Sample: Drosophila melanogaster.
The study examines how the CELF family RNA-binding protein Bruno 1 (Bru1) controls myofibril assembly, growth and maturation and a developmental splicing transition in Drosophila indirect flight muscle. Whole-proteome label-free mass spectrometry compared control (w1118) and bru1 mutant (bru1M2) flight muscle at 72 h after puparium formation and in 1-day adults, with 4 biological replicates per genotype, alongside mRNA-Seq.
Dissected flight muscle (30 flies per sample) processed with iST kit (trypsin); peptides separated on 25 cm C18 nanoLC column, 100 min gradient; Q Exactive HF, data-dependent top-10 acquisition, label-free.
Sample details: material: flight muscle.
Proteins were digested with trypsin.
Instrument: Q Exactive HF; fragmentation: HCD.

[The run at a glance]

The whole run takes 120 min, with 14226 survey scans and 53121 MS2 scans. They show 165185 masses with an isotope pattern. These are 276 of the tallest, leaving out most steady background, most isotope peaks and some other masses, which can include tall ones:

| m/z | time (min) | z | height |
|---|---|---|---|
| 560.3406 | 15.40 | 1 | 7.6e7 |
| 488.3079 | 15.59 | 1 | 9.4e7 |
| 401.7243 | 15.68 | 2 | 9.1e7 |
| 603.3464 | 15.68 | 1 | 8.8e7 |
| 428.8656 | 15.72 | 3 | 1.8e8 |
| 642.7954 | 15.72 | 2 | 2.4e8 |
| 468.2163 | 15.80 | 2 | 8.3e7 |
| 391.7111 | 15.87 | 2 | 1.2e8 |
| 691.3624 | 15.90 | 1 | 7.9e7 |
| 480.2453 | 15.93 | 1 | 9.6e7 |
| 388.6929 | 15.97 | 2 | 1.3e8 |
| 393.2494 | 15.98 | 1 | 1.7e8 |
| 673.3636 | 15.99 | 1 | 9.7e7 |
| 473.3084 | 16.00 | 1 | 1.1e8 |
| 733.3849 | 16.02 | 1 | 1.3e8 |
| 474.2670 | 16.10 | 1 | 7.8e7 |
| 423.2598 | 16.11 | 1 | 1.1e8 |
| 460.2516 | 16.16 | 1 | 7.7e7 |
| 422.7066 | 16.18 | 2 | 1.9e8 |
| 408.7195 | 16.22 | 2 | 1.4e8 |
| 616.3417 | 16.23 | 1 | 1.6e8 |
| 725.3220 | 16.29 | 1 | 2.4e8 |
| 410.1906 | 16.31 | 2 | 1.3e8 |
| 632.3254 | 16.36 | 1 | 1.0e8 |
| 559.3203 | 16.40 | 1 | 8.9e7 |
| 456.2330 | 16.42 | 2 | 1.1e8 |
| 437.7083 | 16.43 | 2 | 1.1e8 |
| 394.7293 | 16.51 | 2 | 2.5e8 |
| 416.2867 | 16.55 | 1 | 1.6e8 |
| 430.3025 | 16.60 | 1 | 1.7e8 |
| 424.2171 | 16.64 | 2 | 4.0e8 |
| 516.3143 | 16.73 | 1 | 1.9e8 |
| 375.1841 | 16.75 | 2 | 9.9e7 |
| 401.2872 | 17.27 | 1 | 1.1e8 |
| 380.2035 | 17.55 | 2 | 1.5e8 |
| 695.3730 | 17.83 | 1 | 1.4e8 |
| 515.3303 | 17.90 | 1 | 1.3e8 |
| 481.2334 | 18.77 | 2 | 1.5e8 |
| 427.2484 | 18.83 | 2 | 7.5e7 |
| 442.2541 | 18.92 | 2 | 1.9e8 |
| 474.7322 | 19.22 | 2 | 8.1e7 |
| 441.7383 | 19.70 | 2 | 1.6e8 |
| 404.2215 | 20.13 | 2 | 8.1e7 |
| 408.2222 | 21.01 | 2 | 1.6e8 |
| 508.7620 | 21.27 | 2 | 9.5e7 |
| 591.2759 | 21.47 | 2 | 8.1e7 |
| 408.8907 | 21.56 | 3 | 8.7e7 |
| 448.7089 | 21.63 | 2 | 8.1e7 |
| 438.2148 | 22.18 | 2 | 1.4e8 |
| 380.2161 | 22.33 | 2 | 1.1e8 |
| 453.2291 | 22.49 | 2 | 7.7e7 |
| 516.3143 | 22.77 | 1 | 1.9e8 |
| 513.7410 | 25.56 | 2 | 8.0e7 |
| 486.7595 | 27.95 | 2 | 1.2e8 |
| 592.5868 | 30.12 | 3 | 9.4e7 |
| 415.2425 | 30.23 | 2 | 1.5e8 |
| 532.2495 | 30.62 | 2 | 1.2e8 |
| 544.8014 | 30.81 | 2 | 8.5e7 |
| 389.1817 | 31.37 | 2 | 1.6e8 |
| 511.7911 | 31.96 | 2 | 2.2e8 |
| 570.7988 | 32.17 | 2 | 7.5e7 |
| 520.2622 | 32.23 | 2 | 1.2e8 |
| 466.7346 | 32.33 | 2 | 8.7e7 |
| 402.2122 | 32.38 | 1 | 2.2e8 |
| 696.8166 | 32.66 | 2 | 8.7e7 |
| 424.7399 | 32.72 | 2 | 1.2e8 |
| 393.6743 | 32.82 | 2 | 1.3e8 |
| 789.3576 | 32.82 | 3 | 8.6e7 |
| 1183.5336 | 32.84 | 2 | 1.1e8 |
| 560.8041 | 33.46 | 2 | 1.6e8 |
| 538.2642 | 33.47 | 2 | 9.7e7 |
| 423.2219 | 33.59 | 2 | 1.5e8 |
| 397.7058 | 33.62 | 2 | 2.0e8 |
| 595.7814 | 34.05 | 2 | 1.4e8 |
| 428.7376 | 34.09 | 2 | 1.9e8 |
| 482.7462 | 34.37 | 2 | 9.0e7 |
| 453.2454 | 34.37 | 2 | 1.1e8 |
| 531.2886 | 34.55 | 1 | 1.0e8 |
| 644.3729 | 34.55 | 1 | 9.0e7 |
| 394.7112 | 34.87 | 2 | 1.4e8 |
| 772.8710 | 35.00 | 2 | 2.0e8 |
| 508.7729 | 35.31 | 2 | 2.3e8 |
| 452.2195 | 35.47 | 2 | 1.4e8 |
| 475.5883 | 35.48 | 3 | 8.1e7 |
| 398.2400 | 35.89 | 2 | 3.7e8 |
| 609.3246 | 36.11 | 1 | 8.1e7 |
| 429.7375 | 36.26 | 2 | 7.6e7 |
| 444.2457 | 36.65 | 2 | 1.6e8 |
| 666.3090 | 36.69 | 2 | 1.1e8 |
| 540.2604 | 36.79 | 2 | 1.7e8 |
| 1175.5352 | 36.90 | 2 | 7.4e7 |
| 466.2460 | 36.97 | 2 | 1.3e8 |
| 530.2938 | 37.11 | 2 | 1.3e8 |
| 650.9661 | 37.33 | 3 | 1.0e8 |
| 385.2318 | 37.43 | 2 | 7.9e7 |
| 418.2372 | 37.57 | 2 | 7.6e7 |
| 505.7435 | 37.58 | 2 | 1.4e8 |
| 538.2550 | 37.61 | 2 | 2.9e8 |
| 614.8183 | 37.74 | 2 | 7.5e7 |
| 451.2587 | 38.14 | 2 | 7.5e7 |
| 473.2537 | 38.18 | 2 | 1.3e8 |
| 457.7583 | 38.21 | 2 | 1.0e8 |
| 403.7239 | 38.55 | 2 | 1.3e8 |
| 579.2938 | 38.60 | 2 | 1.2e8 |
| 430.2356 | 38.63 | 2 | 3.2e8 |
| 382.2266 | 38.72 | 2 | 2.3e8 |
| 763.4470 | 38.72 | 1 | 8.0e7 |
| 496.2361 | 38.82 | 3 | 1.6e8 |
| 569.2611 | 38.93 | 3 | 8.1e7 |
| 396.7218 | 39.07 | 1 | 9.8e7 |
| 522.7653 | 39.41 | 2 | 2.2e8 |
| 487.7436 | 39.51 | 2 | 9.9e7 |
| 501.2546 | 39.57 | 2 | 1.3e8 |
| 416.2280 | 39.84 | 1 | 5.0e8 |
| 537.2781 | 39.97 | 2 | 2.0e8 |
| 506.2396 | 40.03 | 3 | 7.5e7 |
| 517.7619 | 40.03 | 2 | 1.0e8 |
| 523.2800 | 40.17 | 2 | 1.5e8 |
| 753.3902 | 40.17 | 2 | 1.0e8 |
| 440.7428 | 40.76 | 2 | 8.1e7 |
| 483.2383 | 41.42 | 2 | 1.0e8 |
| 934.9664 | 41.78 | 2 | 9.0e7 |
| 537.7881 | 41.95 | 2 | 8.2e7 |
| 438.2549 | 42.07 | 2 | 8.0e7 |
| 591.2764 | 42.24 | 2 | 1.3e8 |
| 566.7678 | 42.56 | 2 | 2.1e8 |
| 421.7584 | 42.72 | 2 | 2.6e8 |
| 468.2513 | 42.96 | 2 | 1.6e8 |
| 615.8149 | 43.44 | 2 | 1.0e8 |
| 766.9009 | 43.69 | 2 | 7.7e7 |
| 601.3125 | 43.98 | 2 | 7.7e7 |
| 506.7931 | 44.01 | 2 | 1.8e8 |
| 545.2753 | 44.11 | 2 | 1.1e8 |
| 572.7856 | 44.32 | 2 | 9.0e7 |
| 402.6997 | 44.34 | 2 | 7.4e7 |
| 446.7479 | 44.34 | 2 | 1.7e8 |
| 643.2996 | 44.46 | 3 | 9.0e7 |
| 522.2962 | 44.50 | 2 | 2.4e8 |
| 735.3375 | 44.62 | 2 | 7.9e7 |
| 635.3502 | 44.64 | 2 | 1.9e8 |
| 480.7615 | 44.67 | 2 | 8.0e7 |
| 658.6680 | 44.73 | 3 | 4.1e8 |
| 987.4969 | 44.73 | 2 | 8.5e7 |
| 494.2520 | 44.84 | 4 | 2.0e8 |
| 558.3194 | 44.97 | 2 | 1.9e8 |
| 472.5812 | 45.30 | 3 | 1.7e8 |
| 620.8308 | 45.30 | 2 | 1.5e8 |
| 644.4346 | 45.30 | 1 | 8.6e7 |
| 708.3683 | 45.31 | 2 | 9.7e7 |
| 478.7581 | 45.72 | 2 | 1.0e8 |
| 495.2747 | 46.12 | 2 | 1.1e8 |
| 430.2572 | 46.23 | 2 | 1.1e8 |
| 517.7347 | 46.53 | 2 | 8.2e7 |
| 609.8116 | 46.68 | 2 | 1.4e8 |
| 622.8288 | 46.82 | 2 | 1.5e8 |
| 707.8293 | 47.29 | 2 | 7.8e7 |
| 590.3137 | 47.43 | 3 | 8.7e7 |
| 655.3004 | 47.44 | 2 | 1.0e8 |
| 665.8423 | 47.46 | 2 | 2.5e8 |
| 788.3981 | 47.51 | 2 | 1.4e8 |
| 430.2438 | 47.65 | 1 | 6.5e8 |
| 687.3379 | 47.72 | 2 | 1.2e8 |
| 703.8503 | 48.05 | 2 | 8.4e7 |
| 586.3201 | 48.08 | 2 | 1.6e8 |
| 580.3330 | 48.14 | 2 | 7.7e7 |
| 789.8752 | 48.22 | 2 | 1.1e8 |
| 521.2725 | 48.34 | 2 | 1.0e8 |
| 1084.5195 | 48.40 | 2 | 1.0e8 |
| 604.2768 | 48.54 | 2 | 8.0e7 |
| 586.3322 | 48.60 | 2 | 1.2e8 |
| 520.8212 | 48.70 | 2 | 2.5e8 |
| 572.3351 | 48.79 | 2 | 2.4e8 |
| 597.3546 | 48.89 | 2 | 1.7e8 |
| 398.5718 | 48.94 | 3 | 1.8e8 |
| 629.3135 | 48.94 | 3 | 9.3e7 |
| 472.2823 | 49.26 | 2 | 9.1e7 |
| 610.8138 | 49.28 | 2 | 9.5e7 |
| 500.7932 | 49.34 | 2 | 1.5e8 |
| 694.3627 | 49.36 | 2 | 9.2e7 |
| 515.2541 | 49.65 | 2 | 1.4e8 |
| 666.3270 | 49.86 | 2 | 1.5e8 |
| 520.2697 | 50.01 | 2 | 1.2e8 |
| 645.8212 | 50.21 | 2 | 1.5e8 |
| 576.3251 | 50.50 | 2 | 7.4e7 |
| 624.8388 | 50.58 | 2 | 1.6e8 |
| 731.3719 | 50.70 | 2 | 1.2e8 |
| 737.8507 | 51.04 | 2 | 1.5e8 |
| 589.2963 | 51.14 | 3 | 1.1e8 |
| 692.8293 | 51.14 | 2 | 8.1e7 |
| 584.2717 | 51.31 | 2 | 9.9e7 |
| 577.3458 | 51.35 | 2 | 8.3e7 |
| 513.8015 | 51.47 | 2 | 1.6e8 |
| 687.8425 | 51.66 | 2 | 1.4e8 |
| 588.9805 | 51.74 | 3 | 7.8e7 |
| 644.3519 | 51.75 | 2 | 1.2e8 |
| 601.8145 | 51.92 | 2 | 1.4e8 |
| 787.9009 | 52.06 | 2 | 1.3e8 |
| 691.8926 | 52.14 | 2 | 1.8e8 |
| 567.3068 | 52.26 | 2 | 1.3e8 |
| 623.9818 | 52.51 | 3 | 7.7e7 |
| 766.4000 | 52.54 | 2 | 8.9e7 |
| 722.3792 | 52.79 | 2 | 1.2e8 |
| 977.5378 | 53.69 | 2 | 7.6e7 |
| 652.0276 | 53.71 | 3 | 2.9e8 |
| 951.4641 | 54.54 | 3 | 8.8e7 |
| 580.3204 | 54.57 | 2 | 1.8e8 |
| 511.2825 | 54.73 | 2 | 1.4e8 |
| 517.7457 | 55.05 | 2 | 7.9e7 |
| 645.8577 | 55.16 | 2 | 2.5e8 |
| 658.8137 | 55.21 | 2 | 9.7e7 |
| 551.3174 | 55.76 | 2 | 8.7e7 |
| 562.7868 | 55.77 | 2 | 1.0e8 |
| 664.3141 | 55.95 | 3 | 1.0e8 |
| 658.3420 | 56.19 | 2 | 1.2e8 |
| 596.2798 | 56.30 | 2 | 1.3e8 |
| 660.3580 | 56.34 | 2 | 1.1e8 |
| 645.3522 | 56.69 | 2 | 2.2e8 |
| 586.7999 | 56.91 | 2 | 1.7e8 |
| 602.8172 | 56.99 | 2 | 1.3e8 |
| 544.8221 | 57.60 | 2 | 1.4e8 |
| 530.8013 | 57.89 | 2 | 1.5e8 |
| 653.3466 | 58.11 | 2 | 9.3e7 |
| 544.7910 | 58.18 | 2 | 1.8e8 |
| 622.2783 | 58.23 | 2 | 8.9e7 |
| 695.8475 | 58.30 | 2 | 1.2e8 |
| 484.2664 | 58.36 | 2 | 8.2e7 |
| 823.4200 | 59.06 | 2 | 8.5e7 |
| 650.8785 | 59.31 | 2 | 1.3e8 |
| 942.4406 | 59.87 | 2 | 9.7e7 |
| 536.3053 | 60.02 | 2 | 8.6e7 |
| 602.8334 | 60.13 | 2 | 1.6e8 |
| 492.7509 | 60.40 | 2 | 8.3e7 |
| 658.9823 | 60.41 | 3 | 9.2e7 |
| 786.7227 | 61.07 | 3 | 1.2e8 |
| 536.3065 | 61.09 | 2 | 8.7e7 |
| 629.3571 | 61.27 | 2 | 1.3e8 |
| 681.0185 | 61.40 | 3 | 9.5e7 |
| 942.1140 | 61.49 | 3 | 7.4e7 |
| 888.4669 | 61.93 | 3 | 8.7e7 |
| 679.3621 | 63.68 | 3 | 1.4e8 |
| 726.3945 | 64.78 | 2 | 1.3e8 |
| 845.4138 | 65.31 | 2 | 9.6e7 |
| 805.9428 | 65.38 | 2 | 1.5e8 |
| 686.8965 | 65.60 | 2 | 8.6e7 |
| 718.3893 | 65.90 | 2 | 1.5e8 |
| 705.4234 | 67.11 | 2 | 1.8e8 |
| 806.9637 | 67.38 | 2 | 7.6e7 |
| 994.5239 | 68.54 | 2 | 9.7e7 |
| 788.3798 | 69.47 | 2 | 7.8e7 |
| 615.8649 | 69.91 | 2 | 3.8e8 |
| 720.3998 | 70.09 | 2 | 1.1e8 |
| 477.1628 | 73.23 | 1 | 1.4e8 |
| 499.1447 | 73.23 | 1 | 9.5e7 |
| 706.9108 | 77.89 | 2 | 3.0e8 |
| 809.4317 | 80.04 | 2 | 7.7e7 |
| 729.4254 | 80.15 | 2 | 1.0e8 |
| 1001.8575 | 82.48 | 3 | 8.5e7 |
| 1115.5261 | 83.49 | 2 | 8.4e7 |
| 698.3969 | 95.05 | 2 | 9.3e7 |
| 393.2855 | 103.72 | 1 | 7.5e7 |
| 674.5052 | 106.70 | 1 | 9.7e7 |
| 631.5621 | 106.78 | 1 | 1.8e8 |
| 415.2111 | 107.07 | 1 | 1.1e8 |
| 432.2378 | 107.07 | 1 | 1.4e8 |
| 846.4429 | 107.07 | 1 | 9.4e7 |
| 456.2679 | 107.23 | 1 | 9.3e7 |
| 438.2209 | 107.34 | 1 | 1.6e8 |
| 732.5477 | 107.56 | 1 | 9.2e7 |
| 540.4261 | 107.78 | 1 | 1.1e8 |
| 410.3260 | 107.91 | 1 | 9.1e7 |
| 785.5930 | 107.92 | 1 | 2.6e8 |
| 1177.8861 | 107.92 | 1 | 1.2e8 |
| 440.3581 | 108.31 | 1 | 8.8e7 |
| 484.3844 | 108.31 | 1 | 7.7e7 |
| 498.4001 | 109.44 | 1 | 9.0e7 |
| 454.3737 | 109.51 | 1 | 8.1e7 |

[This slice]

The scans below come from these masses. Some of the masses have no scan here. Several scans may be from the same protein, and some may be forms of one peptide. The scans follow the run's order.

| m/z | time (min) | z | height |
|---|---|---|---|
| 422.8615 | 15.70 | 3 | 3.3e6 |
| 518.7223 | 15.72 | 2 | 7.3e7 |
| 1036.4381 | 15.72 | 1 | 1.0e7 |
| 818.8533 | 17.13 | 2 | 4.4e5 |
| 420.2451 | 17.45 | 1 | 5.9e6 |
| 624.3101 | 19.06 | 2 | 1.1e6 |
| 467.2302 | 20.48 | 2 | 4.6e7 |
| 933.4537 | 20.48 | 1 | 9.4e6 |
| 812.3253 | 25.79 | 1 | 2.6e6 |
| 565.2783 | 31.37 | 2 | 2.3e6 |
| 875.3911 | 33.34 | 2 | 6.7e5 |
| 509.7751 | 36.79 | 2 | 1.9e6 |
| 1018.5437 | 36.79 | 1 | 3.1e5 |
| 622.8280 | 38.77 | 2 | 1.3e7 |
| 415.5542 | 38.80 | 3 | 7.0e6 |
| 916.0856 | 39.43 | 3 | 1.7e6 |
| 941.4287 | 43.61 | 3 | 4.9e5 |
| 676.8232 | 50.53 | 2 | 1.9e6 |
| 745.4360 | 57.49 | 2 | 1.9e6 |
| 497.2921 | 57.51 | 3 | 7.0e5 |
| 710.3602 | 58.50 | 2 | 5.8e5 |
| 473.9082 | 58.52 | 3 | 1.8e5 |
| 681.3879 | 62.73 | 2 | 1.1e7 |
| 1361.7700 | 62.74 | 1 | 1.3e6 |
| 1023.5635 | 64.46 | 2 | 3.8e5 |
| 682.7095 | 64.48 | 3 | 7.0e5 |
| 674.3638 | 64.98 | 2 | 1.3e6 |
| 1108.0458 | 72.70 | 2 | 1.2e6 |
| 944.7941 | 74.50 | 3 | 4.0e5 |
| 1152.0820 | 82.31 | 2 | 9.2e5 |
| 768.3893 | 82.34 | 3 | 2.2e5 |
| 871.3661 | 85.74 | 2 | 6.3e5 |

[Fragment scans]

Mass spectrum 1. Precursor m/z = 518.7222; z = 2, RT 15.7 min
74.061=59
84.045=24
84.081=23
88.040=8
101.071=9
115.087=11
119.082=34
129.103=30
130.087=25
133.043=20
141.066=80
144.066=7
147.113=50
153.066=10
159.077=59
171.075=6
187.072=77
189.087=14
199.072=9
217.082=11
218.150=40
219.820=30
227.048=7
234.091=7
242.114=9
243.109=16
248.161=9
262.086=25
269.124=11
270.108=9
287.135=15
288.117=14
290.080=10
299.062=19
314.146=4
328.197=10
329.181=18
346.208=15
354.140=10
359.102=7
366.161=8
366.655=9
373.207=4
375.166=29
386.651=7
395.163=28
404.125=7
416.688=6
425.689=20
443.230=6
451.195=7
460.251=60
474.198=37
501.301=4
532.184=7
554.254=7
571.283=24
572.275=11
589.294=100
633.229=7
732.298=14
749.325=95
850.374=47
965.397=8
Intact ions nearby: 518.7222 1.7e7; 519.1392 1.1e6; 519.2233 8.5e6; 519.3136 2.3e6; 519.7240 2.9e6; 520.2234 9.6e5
Fragment assignments: y5 at 589.294, y6 at 749.325, b2 at 187.072, y4 at 460.251, imm T at 74.061, a2 at 159.077, y1 at 147.113, y7 at 850.374, y2 at 218.150, y8-H2O++ at 474.198, y1-H2O at 129.103, y6++ at 375.166, int(TC[+57.0215]) at 262.086, y1-NH3 at 130.087, y5-H2O at 571.283, imm E-H2O at 84.045, imm K-NH3 at 84.081, imm C(cam) at 133.043, y7++ at 425.689, y3-NH3 at 329.181, int(NQ) at 243.109, y3 at 346.208, b3 at 288.117, int(DT-CO) at 189.087, y6-NH3 at 732.298, int(DT) at 217.082, y3-H2O at 328.197, int(C[+57.0215]E) at 290.080, b3-H2O at 270.108, int(DT-H2O) at 199.072, y6-NH3++ at 366.655, imm Q at 101.071, y8 at 965.397, imm D at 88.040, y6-H2O++ at 366.161, int(TC[+57.0215]-CO) at 234.091, int(C[+57.0215]ENQ) at 532.184, int(C[+57.0215]EN) at 404.125, y7-H2O++ at 416.688, int(NQA) at 314.146
Peptide matches:
1. ADTC[+57.0215]ENQAK: 0.99

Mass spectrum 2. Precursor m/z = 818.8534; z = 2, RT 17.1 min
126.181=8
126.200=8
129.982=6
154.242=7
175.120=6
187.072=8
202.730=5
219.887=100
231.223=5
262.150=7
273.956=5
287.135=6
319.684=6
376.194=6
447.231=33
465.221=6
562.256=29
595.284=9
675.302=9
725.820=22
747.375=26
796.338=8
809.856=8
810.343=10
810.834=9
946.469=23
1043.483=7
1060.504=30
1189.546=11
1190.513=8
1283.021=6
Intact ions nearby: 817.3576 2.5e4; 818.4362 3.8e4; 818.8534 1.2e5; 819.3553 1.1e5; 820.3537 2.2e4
Relative to scan 1, this peptide measures about 600.26 Da heavier. Shared peaks include scan 1's b2. Shifted by that mass, divided by the ion's charge: scan 1's y1 to 747.375 (y6 here), y3 to 946.469 (y8 here), y4 to 1060.504 (y9 here), y5 to 1189.546 (y10 here), y6++ to 675.302 (y11++ here).
Fragment assignments: y4 at 447.231, y9 at 1060.504, y5 at 562.256, y6 at 747.375, y8 at 946.469, y12++ at 725.820, y10 at 1189.546, precursor-NH3++ at 810.343, y11++ at 675.302, y10++ at 595.284, precursor-H2O++ at 809.856, b2 at 187.072, y9-NH3 at 1043.483, y2 at 262.150, y3 at 376.194, y1 at 175.120, y8-NH3++ at 465.221
Peptide matches:
1. ADTC[+57.0215]ENQAK[+57.0215]DANSR: 0.75

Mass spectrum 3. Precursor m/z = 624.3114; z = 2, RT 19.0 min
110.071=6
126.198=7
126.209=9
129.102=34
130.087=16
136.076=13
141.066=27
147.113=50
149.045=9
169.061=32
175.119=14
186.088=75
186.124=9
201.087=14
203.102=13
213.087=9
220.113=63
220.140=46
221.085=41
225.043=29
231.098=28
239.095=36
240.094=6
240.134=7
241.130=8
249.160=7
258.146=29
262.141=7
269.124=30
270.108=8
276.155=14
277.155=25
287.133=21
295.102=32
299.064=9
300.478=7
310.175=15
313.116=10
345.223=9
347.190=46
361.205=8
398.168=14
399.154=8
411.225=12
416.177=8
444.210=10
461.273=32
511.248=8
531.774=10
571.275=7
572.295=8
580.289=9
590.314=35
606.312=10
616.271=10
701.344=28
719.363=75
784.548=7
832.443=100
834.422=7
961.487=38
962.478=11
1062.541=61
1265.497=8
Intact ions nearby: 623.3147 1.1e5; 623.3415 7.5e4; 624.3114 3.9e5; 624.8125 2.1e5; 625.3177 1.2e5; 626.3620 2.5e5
Fragment assignments: y6 at 832.443, y5 at 719.363, b2 at 186.088, y8 at 1062.541, y1 at 147.113, y7 at 961.487, y4 at 590.314, y1-H2O at 129.102, b2-NH3 at 169.061, y3 at 461.273, b3-H2O at 269.124, y2-H2O at 258.146, int(TE) at 231.098, y5-H2O at 701.344, b3 at 287.133, y1-NH3 at 130.087, y2 at 276.155, b4-H2O at 398.168, int(TE-CO) at 203.102, y8++ at 531.774, int(EEK[+57.0215]) at 444.210, int(TE-H2O) at 213.087, b4-NH3 at 399.154, b3-NH3 at 270.108, b4 at 416.177, b5-H2O at 511.248
Peptide matches:
1. ANTELEEK[+57.0215]EK: 0.75

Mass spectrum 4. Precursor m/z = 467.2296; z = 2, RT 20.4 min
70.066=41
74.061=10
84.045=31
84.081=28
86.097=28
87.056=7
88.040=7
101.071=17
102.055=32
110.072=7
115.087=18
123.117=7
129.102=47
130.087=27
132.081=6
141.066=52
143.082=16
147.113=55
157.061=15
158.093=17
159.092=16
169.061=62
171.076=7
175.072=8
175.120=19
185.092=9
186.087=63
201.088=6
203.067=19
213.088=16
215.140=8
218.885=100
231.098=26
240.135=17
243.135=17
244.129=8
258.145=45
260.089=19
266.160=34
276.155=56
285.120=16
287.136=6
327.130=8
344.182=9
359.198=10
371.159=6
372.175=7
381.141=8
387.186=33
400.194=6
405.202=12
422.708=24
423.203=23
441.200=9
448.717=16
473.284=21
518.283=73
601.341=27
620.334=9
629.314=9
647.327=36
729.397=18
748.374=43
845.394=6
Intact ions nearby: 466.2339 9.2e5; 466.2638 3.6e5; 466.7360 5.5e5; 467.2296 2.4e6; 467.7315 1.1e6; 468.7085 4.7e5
Fragment assignments: y4 at 518.283, b2 at 186.087, b2-NH3 at 169.061, y2 at 276.155, y1 at 147.113, y1-H2O at 129.102, y2-H2O at 258.145, y6 at 748.374, y5 at 647.327, y3-H2O at 387.186, imm E at 102.055, imm E-H2O at 84.045, imm L/I at 86.097, imm K-NH3 at 84.081, y1-NH3 at 130.087, int(TE) at 231.098, y7-H2O++ at 422.708, y7-NH3++ at 423.203, a2 at 158.093, int(EL) at 243.135, int(TE-H2O) at 213.088, y3 at 405.202, imm T at 74.061, y5-H2O at 629.314, int(TEL) at 344.182, int(EL-CO) at 215.140, imm N at 87.056, int(ELE) at 372.175, b3 at 287.136, y7-NH3 at 845.394
Peptide matches:
1. ANTELEEK: 0.99
Another precursor seems to contribute: SDGAQANLR [z=2] - y1 at 175.120, b2 at 203.067, b3 at 260.089, y4 at 473.284, y5 at 601.341, y7 at 729.397

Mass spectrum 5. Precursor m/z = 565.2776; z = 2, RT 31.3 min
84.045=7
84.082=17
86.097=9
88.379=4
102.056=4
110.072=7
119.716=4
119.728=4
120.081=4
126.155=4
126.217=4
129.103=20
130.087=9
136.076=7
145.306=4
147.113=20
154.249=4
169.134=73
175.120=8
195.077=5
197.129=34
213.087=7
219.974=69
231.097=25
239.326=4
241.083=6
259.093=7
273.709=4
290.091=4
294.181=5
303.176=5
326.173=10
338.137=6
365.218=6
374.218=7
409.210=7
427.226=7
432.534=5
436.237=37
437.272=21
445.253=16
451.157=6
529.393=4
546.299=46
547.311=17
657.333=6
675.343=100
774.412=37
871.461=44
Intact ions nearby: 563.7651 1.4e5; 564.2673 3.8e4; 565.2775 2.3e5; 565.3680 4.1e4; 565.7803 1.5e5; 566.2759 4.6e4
Fragment assignments: y6 at 675.343, int(PV-CO) at 169.134, y5 at 546.299, y8 at 871.461, y8++ at 436.237, y7 at 774.412, int(PV) at 197.129, a2 at 231.097, y4 at 445.253, int(EPV) at 326.173, y1 at 175.120, b2 at 259.093, imm E-H2O at 84.045, y3 at 374.218, y8-H2O++ at 427.226, b2-H2O at 241.083, b3-H2O at 338.137, y6-H2O at 657.333, y2 at 303.176, a1 at 102.056
Peptide matches:
1. EEPVETAAQR: 0.99

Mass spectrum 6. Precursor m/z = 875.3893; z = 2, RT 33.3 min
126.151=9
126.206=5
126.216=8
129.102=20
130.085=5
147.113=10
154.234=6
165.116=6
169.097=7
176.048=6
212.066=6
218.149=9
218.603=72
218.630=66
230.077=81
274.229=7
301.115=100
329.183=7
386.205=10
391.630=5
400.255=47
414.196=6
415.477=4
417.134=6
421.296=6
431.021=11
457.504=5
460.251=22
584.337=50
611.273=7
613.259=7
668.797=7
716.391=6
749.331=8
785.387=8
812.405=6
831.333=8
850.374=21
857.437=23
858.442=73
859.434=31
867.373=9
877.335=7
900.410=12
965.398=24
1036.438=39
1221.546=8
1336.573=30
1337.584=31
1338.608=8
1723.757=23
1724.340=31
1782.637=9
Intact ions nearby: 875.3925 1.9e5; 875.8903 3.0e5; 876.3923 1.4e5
Against scan 1, the neutral mass is about 713.33 Da heavier. Recurring here: scan 1's y1, y2, y4, y6, y7 and y8. Shifted by that mass: that scan's b2 to 900.410 (b8 here).
Fragment assignments: b3 at 301.115, b2 at 230.077, y9 at 1036.438, y11 iso1 at 1337.584, y11 at 1336.573, y8 at 965.398, y4 at 460.251, y7 at 850.374, y1-H2O at 129.102, b8 at 900.410, a4 at 386.205, y1 at 147.113, y2 at 218.149, y6 at 749.331, b7 at 785.387, y10 at 1221.546, y10++ at 611.273, y11++ at 668.797, y3-NH3 at 329.183, b2-H2O at 212.066, b4 at 414.196, y1-NH3 at 130.085
Peptide matches:
1. DNAIDK[+57.0215]ADTC[+57.0215]ENQAK: 0.75

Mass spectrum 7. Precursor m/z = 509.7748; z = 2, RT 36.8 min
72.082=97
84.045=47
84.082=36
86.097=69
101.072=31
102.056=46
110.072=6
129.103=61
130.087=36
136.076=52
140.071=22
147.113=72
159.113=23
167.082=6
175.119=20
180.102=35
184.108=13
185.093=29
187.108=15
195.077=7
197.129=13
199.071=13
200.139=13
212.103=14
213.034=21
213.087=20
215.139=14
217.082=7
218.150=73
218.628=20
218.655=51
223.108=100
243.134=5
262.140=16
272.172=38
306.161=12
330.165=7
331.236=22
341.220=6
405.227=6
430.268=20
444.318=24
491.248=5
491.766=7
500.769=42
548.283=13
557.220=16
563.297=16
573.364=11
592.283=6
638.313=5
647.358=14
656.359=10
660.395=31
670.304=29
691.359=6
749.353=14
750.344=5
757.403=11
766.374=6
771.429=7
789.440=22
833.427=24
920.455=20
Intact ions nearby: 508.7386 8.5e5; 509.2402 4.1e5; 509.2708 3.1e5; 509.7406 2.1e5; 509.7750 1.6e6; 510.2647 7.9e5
Fragment assignments: y2 at 218.150, y1 at 147.113, imm L/I at 86.097, y1-H2O at 129.103, imm E-H2O at 84.045, imm E at 102.056, precursor-H2O++ at 500.769, y1-NH3 at 130.087, imm K-NH3 at 84.082, a1 at 101.072, y6 at 660.395, b6-H2O at 670.304, y4 at 444.318, y7 at 789.440, y3 at 331.236, b2-NH3 at 213.087, b5-H2O at 557.220, b2-H2O at 212.103, y2-H2O at 200.139, y5 at 573.364, y7-H2O at 771.429, int(SEL) at 330.165
Peptide matches:
1. QTESELLAK: 0.99

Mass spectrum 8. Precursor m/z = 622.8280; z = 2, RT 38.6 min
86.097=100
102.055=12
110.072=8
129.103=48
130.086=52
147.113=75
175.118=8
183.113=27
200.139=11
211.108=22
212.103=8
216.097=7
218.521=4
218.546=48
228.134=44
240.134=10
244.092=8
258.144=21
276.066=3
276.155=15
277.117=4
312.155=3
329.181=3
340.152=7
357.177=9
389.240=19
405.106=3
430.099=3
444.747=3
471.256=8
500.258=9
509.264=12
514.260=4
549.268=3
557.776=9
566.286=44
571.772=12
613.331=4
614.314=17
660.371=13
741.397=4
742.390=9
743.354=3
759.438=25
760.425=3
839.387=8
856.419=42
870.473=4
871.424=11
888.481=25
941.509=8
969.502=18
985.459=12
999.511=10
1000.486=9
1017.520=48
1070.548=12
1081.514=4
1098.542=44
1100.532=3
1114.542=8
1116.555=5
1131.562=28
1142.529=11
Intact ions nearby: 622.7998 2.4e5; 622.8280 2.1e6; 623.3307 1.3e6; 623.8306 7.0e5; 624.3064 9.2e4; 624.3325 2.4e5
Fragment assignments: imm L/I at 86.097, y1 at 147.113, y1-NH3 at 130.086, y1-H2O at 129.103, y8 at 1017.520, b2 at 228.134, b9 at 1098.542, y9++ at 566.286, b7 at 856.419, y9 at 1131.562, y6 at 759.438, y7 at 888.481, b2-NH3 at 211.108, y2-H2O at 258.144, y3 at 389.240, b8 at 969.502, precursor-NH3++ at 614.314, y2 at 276.155, y5 at 660.371, a9 at 1070.548, y8++ at 509.264, imm E at 102.055, a2 at 200.139, y8-H2O at 999.511, y9-NH3++ at 557.776, y8-H2O++ at 500.258, b3 at 357.177, y8-NH3 at 1000.486, b7-NH3 at 839.387, int(NE) at 244.092, y9-NH3 at 1114.542, a8 at 941.509, b3-NH3 at 340.152, int(NE-CO) at 216.097, b6 at 741.397, y7-H2O at 870.473, b9-NH3 at 1081.514, int(EEVR) at 514.260, y7++ at 444.747, a3 at 329.181
Peptide matches:
1. LNEEVRDLEK: 0.99

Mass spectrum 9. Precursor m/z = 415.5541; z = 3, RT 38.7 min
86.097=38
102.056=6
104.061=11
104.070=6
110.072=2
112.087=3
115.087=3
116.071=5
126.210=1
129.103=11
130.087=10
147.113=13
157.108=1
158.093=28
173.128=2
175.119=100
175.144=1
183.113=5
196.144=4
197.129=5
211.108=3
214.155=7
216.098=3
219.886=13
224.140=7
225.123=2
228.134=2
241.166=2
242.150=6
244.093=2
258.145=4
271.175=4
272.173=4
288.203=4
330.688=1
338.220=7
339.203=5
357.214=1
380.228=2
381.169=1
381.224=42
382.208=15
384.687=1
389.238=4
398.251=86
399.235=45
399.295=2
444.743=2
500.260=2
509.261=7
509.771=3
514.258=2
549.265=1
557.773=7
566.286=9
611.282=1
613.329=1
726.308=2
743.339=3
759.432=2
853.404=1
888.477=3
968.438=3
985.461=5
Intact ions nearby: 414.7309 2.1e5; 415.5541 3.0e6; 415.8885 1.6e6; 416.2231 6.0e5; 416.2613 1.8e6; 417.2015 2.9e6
The same neutral mass as scan 8, at another charge and at about the same time. The peaks in common include that scan's b2, y1, y3, y6, y7, y7++, y8++ and y9++.
Fragment assignments: imm L/I at 86.097, y1 at 147.113, y1-H2O at 129.103, y1-NH3 at 130.087, y9++ at 566.286, y9-NH3++ at 557.773, y8++ at 509.261, imm E at 102.056, y3 at 389.238, y2-H2O at 258.145, y7 at 888.477, imm R-NH3 at 112.087, b2-NH3 at 211.108, y6 at 759.432, y6++ at 380.228, y8-H2O++ at 500.260, y7++ at 444.743, b2 at 228.134, y5++ at 330.688
Peptide matches:
1. LNEEVRDLEK: 0.99

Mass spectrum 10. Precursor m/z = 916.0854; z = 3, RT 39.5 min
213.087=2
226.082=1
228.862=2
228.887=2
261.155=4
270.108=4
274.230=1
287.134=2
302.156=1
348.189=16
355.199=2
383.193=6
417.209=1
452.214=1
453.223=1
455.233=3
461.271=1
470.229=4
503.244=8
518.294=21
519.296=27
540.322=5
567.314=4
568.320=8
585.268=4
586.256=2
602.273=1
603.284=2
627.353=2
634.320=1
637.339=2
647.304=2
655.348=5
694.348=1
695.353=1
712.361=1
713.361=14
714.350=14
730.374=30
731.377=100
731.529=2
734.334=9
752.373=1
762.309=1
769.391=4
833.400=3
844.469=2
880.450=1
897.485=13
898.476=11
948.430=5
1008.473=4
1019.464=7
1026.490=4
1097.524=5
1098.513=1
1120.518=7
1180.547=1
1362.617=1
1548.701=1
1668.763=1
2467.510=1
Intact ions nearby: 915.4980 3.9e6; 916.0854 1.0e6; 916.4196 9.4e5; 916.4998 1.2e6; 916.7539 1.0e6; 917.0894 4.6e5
Fragment assignments: y8 at 734.334, y5 at 503.244, y12 at 1120.518, y11 at 1019.464, b12 at 1097.524, y10 at 948.430, b11-H2O at 1008.473, b11 at 1026.490, y9 at 833.400, y7 at 647.304, y6-NH3++ at 287.134, b13-H2O at 1180.547, b7 at 694.348, y14 at 1362.617, y16 at 1548.701, y9++ at 417.209
Peptide matches:
1. LLGHGSESSSAATGENQTADVSGSPSGDK: 0.90

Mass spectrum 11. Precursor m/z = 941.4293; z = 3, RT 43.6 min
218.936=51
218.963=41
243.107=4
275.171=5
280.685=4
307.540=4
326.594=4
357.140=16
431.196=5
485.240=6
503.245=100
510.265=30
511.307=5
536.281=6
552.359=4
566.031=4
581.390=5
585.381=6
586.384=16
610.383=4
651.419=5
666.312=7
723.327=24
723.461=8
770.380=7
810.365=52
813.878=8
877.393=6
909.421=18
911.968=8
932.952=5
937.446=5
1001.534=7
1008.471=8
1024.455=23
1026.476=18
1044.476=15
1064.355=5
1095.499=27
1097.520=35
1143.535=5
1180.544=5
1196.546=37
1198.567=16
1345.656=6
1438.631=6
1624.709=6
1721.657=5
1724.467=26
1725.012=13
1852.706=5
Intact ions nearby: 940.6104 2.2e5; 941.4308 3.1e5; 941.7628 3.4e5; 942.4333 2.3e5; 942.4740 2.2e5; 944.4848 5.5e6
Fragment assignments: y5 at 503.245, y8 at 810.365, y12 at 1196.546, b12 at 1097.520, y11 at 1095.499, y7 at 723.327, y10 at 1024.455, y9 at 909.421, b11 at 1026.476, b13 at 1198.567, int(PSGD) at 357.140, b11-H2O at 1008.471, b17++ at 813.878, y6 at 666.312, y16 at 1624.709, y14 at 1438.631, y5-H2O at 485.240, b13-H2O at 1180.544, b10-H2O at 937.446, int(NQ) at 243.107
Peptide matches:
1. LLGHGSESSSAATGENQTADVSGYPSGDK: 0.90

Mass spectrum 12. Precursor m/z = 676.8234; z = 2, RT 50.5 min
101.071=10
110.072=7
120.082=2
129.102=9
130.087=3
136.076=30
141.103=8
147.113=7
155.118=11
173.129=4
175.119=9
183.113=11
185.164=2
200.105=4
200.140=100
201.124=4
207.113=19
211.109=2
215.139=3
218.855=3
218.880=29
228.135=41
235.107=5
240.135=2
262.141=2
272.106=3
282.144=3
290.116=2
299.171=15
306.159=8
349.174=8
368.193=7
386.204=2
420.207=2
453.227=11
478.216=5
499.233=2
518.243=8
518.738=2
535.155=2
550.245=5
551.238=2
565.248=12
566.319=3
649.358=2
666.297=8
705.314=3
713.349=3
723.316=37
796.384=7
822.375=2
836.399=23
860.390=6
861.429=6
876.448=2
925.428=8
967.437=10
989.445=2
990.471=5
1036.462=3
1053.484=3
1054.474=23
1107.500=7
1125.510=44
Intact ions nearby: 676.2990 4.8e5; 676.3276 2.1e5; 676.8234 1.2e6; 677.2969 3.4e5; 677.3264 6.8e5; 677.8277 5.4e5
Fragment assignments: a2 at 200.140, y11 at 1125.510, b2 at 228.135, y7 at 723.316, y10 at 1054.474, y8 at 836.399, b3 at 299.171, y5 at 565.248, y9 at 967.437, y1-H2O at 129.102, y3 at 349.174, y6 at 666.297, y1 at 147.113, b4-H2O at 368.193, y11-H2O at 1107.500, y4 at 478.216, int(ASM-H2O) at 272.106, b3-NH3 at 282.144, y10-H2O at 1036.462, y1-NH3 at 130.087, b4 at 386.204, b2-NH3 at 211.109, y2 at 262.141, b5-H2O at 499.233, y10-H2O++ at 518.738, int(ASM) at 290.116
Peptide matches:
1. NIASMLGTSESDK: 0.99

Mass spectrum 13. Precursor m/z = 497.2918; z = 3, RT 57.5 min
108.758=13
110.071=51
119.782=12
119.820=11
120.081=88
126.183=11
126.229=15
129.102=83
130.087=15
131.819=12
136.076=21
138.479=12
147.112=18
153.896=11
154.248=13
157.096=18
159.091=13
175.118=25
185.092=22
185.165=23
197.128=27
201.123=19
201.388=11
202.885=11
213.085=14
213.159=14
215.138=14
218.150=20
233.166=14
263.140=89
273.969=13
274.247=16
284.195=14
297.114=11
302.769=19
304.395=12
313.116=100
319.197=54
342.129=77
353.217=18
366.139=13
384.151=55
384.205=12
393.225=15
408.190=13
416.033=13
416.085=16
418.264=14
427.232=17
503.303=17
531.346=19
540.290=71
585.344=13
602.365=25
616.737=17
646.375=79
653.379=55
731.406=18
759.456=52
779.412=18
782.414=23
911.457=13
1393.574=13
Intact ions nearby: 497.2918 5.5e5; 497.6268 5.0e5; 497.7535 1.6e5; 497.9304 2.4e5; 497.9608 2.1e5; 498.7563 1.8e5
Fragment assignments: imm F at 120.081, y1-H2O at 129.102, y6 at 646.375, y3 at 319.197, y7 at 759.456, b5 at 602.365, y2 at 218.150, y2-NH3 at 201.123, y5 at 531.346, y1 at 147.112, b6 at 731.406, y1-NH3 at 130.087, y4 at 418.264, b5-NH3 at 585.344
Peptide matches:
1. KFVQVEIDLVTAK: 0.99

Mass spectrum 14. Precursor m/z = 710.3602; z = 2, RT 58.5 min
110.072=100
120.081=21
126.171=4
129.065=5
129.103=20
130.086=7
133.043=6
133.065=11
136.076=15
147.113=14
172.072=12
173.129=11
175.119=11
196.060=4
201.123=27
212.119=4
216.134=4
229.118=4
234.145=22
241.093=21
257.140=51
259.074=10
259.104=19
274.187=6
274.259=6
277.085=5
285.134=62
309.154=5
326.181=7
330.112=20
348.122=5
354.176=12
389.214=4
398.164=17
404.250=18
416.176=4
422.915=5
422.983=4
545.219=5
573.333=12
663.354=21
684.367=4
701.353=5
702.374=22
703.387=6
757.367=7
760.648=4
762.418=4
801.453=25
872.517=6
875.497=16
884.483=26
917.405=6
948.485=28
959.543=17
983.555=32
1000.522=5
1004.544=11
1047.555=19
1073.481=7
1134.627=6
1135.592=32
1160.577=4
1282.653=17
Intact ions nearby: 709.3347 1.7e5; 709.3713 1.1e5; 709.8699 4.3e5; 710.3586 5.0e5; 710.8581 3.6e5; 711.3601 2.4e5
Fragment assignments: imm H at 110.072, b2 at 285.134, a2 at 257.140, y10 at 1135.592, int(LS) at 201.123, y2 at 234.145, y6 at 663.354, imm F at 120.081, y1-H2O at 129.103, y4 at 404.250, b3-H2O at 398.164, y11 at 1282.653, y8 at 875.497, y1 at 147.113, y9 at 1004.544, int(LS-CO) at 173.129, b6 at 757.367, y1-NH3 at 130.086, b9 at 1073.481, imm C(cam) at 133.043, b7 at 917.405, precursor-H2O++ at 701.353, b4 at 545.219, y7 at 762.418, b3 at 416.176, y2-H2O at 216.134
Peptide matches:
1. HFMELVC[+57.0215]VGLSK: 0.99

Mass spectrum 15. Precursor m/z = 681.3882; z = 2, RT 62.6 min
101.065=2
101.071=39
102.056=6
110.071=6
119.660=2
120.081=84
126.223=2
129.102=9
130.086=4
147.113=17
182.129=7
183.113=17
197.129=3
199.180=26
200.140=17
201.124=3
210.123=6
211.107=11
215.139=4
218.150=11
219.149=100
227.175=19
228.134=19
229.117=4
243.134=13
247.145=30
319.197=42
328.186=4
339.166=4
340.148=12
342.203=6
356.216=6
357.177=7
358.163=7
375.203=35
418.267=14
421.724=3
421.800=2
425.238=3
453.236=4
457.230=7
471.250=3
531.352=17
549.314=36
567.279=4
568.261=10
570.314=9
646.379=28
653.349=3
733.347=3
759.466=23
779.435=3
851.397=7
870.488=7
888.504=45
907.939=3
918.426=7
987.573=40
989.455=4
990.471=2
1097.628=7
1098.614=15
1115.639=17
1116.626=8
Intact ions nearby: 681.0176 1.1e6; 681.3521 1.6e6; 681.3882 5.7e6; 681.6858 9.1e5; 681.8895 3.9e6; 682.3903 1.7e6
Relative to scan 13, this peptide measures about 128.09 Da lighter. Recurring here: that scan's y1, y2, y3, y4, y5, y6 and y7.
Fragment assignments: a2 at 219.149, imm F at 120.081, y8 at 888.504, y3 at 319.197, y9 at 987.573, imm Q at 101.071, y10-H2O++ at 549.314, b3 at 375.203, b2 at 247.145, y6 at 646.379, y7 at 759.466, int(VQ) at 228.134, y1 at 147.113, y2-H2O at 200.140, y10 at 1115.639, y5 at 531.352, y10-NH3 at 1098.614, y4 at 418.267, int(EI) at 243.134, int(EID-H2O) at 340.148, y2 at 218.150, int(VE-H2O) at 211.107, y1-H2O at 129.102, int(QVE) at 357.177, y8-H2O at 870.488, y10-H2O at 1097.628, int(VEID) at 457.230, int(EID) at 358.163, int(VEI) at 342.203, imm E at 102.056, y1-NH3 at 130.086, int(VE) at 229.117, int(QVE-H2O) at 339.166, int(DLV) at 328.186, int(EI-CO) at 215.139, y2-NH3 at 201.124
Peptide matches:
1. FVQVEIDLVTAK: 0.99

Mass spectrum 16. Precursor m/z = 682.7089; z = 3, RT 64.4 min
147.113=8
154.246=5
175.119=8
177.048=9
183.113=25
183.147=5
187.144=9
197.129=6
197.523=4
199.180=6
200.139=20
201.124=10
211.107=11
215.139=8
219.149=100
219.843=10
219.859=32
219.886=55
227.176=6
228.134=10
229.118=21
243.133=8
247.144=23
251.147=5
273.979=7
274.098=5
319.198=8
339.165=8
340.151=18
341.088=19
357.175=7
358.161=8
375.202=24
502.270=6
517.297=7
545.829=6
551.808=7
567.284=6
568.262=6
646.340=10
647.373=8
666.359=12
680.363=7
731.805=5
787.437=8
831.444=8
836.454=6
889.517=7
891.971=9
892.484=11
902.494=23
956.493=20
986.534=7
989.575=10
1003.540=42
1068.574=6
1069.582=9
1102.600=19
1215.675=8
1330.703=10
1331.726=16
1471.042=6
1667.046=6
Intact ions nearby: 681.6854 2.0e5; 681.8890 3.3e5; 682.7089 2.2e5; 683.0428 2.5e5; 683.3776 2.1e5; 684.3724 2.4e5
Relative to scan 15, the neutral mass is about 684.34 Da heavier. Shared peaks include that scan's b2, b3 and y1. Shifted by that mass: scan 15's y2 to 902.494 (y7 here), y3 to 1003.540 (y8 here), y4 to 1102.600 (y9 here).
Fragment assignments: a2 at 219.149, y8 at 1003.540, b3 at 375.202, y7 at 902.494, b2 at 247.144, y9 at 1102.600, int(EID-H2O) at 340.151, y5 at 646.340, y15-NH3++ at 891.971, int(QVE-H2O) at 339.165, int(EID) at 358.161, y1 at 147.113, int(QVE) at 357.175, y4 at 517.297, y9++ at 551.808, y14++ at 836.454, y8++ at 502.270
Peptide matches:
1. FVQVEIDLVTAK[+57.0215]EQLEK: 0.75

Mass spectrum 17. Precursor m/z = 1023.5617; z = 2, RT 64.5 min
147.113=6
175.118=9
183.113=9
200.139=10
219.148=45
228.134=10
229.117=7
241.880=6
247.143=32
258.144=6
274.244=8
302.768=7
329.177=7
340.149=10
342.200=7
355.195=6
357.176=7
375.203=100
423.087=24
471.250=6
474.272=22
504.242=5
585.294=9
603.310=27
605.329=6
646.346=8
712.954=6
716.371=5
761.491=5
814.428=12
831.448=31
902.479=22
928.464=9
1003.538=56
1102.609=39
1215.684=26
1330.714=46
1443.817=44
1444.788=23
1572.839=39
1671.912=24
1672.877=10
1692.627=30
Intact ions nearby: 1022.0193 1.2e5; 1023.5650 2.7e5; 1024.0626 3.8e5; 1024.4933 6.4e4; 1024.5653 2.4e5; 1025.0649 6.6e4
Compared with scan 15, this peptide measures about 684.35 Da heavier. Shared peaks include that scan's b2, b3 and y1. Moved by the same mass: scan 15's y2 to 902.479 (y7 here), y3 to 1003.538 (y8 here), y4 to 1102.609 (y9 here), y6 to 1330.714 (y11 here), y7 to 1443.817 (y12 here).
Fragment assignments: b3 at 375.203, y8 at 1003.538, y11 at 1330.714, a2 at 219.148, y12 at 1443.817, y9 at 1102.609, y13 at 1572.839, b2 at 247.143, y6 at 831.448, b5 at 603.310, y14 at 1671.912, b4 at 474.272, y7 at 902.479, y6-NH3 at 814.428, int(VQ) at 228.134, int(VQ-CO) at 200.139, b5-H2O at 585.294, y5 at 646.346, int(QVE) at 357.176, int(VE) at 229.117, int(VEI) at 342.200, y1 at 147.113, y2-H2O at 258.144
Peptide matches:
1. FVQVEIDLVTAK[+57.0215]EQLEK: 0.70

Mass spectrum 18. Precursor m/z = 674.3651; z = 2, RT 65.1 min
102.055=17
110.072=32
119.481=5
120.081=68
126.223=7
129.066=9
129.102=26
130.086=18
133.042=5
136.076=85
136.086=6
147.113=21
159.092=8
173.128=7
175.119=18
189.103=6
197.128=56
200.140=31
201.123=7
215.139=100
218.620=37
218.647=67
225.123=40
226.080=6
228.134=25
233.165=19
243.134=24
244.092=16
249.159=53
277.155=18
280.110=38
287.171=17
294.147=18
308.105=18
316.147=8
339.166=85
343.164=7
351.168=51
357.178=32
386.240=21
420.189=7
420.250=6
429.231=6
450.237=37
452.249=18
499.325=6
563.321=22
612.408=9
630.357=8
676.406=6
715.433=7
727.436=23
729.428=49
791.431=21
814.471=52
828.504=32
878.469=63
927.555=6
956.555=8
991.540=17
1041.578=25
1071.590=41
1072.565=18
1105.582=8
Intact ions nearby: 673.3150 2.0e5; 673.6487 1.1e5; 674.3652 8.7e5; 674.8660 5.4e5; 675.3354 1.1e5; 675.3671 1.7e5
Fragment assignments: a2 at 215.139, b3-H2O at 339.166, y8 at 878.469, y3 at 351.168, b2-H2O at 225.123, y4 at 450.237, b3 at 357.178, y1-H2O at 129.102, b2 at 243.134, y7-CH4SO at 727.436, y5 at 563.321, y1 at 147.113, y4-CH4SO at 386.240, y7 at 791.431, y2 at 294.147, y1-NH3 at 130.086, b4-H2O at 452.249, y9 at 991.540, a1 at 102.055, y3-CH4SO at 287.171, y6-CH4SO at 612.408, y10 at 1105.582, int(LSD) at 316.147, y5-CH4SO at 499.325, int(LSDI) at 429.231, y6 at 676.406
Peptide matches:
1. ELNLSDIIVGM[+15.9949]K: 0.99

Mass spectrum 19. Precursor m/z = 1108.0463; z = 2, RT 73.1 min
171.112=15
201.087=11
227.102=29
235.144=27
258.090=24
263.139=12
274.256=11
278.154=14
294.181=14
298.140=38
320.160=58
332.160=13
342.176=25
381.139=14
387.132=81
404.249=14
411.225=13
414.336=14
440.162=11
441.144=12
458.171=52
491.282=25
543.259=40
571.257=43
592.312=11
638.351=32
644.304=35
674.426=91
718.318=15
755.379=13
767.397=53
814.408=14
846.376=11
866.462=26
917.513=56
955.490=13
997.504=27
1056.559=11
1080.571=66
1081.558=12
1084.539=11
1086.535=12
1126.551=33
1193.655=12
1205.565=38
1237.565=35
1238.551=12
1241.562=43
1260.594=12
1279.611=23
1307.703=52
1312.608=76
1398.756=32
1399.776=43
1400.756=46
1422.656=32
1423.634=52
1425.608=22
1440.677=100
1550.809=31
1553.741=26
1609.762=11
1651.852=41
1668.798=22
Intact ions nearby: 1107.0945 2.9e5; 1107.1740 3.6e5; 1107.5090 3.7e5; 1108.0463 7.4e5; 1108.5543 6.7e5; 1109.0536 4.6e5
Fragment assignments: y6 at 674.426, y10 at 1080.571, y9 at 917.513, y15-NH3++ at 767.397, y12 at 1307.703, y16 at 1651.852, y15 at 1550.809, y2 at 294.181, y11 at 1193.655, b2 at 201.087
Peptide matches:
1. EAESFTGSVNLYGGEPLGIFK: 0.90
Another precursor seems to contribute: VYGLNNIQADEMVEFSSGLK [z=2] - b2 at 263.139, b3 at 320.160, y4 at 404.249, y5 at 491.282, y6 at 638.351, y8 at 866.462, y9 at 997.504, y10 at 1126.551, y11 at 1241.562, y12 at 1312.608, y14 at 1553.741

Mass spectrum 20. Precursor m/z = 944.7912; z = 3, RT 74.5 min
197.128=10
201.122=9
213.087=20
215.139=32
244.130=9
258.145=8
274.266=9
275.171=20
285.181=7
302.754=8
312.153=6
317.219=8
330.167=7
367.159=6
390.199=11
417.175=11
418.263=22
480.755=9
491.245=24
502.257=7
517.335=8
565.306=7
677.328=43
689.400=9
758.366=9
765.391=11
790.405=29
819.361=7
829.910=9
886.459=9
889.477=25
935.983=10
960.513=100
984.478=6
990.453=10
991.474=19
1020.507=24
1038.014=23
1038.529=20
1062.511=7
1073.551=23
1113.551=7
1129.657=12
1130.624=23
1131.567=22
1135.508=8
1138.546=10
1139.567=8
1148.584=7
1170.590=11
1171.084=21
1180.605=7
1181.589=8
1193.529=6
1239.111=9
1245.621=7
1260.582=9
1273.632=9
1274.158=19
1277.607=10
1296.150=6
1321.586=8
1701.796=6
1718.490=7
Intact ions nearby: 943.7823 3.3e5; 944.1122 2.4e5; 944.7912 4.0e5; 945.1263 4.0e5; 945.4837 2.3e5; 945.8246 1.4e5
Fragment assignments: y5 at 677.328, a2 at 215.139, y6 at 790.405, y7 at 889.477, y8 at 1020.507, y4 at 491.245, b11 at 1131.567, y2 at 275.171, y3 at 390.199, y10 at 1277.607, y10-NH3 at 1260.582, y2-NH3 at 258.145, y8-NH3++ at 502.257, b3 at 330.167, b12 at 1245.621, b11-H2O at 1113.551, y9 at 1148.584, b3-H2O at 312.153, y13 at 1701.796
Peptide matches:
1. ELSLQASHPPANYFEQMVLWTDQK: 0.99

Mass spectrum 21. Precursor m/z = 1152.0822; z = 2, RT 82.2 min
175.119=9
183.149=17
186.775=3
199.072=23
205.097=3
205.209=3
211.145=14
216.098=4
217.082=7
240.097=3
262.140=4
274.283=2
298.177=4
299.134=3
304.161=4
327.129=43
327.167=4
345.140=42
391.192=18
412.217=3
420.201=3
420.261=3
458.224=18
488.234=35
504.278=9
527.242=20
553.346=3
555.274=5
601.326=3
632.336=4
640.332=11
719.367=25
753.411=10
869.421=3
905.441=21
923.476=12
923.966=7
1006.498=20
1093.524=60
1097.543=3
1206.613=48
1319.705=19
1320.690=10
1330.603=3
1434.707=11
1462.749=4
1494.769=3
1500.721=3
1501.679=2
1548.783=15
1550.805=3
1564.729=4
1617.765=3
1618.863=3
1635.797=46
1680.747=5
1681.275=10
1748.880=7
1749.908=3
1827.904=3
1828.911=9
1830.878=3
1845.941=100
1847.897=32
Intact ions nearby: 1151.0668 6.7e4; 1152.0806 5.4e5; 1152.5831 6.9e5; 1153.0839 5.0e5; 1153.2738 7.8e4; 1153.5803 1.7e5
Fragment assignments: y16 at 1845.941, y9 at 1093.524, y10 at 1206.613, y14 at 1635.797, b3-H2O at 327.129, b3 at 345.140, y6 at 719.367, b2-H2O at 199.072, y7 at 905.441, int(PISND) at 527.242, y8 at 1006.498, y11 at 1319.705, y3 at 391.192, b4 at 458.224, int(LP-CO) at 183.149, y13 at 1548.783, int(LP) at 211.145, y16++ at 923.476, int(PISNDI) at 640.332, y12 at 1434.707, y16-NH3 at 1828.911, y1 at 175.119, y4 at 504.278, b2 at 217.082, y15 at 1748.880, b5 at 555.274, int(SQ) at 216.098, int(PIS) at 298.177, y5 at 632.336, y2 at 304.161, y16-H2O at 1827.904, b10 at 1097.543, int(PISN) at 412.217, y14-H2O at 1617.765, b8 at 869.421
Peptide matches:
1. DTQLPISNDILSTWSQLSER: 0.99

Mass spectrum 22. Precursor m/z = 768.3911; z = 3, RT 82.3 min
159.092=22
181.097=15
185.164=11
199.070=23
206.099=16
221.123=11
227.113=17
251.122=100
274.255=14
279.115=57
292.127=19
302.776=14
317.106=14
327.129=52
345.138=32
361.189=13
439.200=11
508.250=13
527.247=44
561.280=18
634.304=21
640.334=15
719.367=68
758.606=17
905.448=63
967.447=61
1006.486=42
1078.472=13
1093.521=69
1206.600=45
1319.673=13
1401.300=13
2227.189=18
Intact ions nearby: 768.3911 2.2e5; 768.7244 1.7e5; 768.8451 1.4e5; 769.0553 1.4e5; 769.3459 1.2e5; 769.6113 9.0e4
The same neutral mass as scan 21, in a different charge state and at about the same time. Shared peaks include scan 21's b3, y6, y7, y8, y9 and y10.
Fragment assignments: y9 at 1093.521, y6 at 719.367, y7 at 905.448, b3-H2O at 327.129, y10 at 1206.600, y8 at 1006.486, b3 at 345.138, b2-H2O at 199.070, imm W at 159.092, int(SND) at 317.106, y11 at 1319.673
Peptide matches:
1. DTQLPISNDILSTWSQLSER: 0.90

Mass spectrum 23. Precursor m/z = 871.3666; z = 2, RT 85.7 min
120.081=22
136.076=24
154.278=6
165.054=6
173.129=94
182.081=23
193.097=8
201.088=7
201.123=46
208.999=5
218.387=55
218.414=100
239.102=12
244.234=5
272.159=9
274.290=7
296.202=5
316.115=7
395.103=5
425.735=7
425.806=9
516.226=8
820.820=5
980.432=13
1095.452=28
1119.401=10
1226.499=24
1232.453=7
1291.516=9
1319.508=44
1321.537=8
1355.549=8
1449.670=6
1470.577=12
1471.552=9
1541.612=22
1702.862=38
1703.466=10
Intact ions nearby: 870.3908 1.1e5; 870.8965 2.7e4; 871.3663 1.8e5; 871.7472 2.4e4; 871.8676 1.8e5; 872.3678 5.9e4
Fragment assignments: a2 at 173.129, b2 at 201.123, b12 at 1319.508, y10 at 1095.452, y11 at 1226.499, imm Y at 136.076, y1 at 182.081, imm F at 120.081, y14 at 1541.612, y9 at 980.432, y2 at 239.102, y13 at 1470.577, a12 at 1291.516, b3 at 272.159, b5 at 516.226, y12 at 1355.549, int(ADE) at 316.115
Peptide matches:
1. SLADEMDSTFAELAGY + a sodium ion in place of a proton (+21.982 Da) (site open): 0.90

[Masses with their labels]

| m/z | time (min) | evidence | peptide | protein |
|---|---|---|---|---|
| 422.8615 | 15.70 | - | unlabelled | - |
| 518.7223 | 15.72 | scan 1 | ADTC[+57.0215]ENQAK | Tm2 |
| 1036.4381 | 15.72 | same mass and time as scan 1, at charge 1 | ADTC[+57.0215]ENQAK | Tm2 |
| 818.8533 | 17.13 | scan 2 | ADTC[+57.0215]ENQAK[+57.0215]DANSR (uncertain) | Tm2, if the peptide is right |
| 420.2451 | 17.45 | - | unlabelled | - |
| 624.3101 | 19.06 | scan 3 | ANTELEEK[+57.0215]EK (uncertain) | Tm2, if the peptide is right |
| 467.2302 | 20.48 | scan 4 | ANTELEEK | Tm2 |
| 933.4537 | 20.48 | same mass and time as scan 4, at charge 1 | ANTELEEK | Tm2 |
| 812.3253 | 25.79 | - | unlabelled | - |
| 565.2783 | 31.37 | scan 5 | EEPVETAAQR | mRpS31 |
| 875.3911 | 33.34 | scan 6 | DNAIDK[+57.0215]ADTC[+57.0215]ENQAK (uncertain) | Tm2, if the peptide is right |
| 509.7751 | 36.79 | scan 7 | QTESELLAK | mRpS31 |
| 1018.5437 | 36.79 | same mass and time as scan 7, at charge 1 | QTESELLAK | mRpS31 |
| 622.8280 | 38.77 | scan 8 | LNEEVRDLEK | Tm2 |
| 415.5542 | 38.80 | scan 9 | LNEEVRDLEK | Tm2 |
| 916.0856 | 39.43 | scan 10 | LLGHGSESSSAATGENQTADVSGSPSGDK | a variant or close relative of mRpS31 |
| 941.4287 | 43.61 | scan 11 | LLGHGSESSSAATGENQTADVSGYPSGDK | mRpS31 |
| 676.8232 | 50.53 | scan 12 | NIASMLGTSESDK | mRpS31 |
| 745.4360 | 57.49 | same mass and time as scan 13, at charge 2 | KFVQVEIDLVTAK | Tm2 |
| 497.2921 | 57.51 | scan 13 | KFVQVEIDLVTAK | Tm2 |
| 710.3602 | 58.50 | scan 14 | HFMELVC[+57.0215]VGLSK | mRpS31 |
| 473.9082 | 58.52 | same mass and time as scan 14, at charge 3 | HFMELVC[+57.0215]VGLSK | mRpS31 |
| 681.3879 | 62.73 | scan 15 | FVQVEIDLVTAK | Tm2 |
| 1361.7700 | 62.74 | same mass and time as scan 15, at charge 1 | FVQVEIDLVTAK | Tm2 |
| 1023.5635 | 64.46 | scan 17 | FVQVEIDLVTAK[+57.0215]EQLEK (uncertain) | Tm2, if the peptide is right |
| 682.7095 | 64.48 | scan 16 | FVQVEIDLVTAK[+57.0215]EQLEK (uncertain) | Tm2, if the peptide is right |
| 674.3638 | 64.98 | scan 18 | ELNLSDIIVGM[+15.9949]K | mRpS31 |
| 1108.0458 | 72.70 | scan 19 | EAESFTGSVNLYGGEPLGIFK | mRpS31 |
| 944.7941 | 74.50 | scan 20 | ELSLQASHPPANYFEQMVLWTDQK | mRpS31 |
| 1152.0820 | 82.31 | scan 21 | DTQLPISNDILSTWSQLSER | mRpS31 |
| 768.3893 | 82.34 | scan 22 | DTQLPISNDILSTWSQLSER | mRpS31 |
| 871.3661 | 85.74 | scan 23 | SLADEMDSTFAELAGY with a sodium ion in place of a proton (+21.982 Da) (unlocalised) | a variant or close relative of Tm2 |

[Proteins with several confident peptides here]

- Scans 1, 4, 8, 9, 13, 15 and 23: 6 peptides of Tropomyosin-2 (Tm2, P09491) or of its close relatives. Scans 2, 3, 6, 16 and 17 may belong here too.
- Scans 5, 7, 10, 11, 12, 14, 18, 19, 20, 21 and 22: 10 peptides of Small ribosomal subunit protein mS31 (mRpS31, Q95S88) or of its close relatives.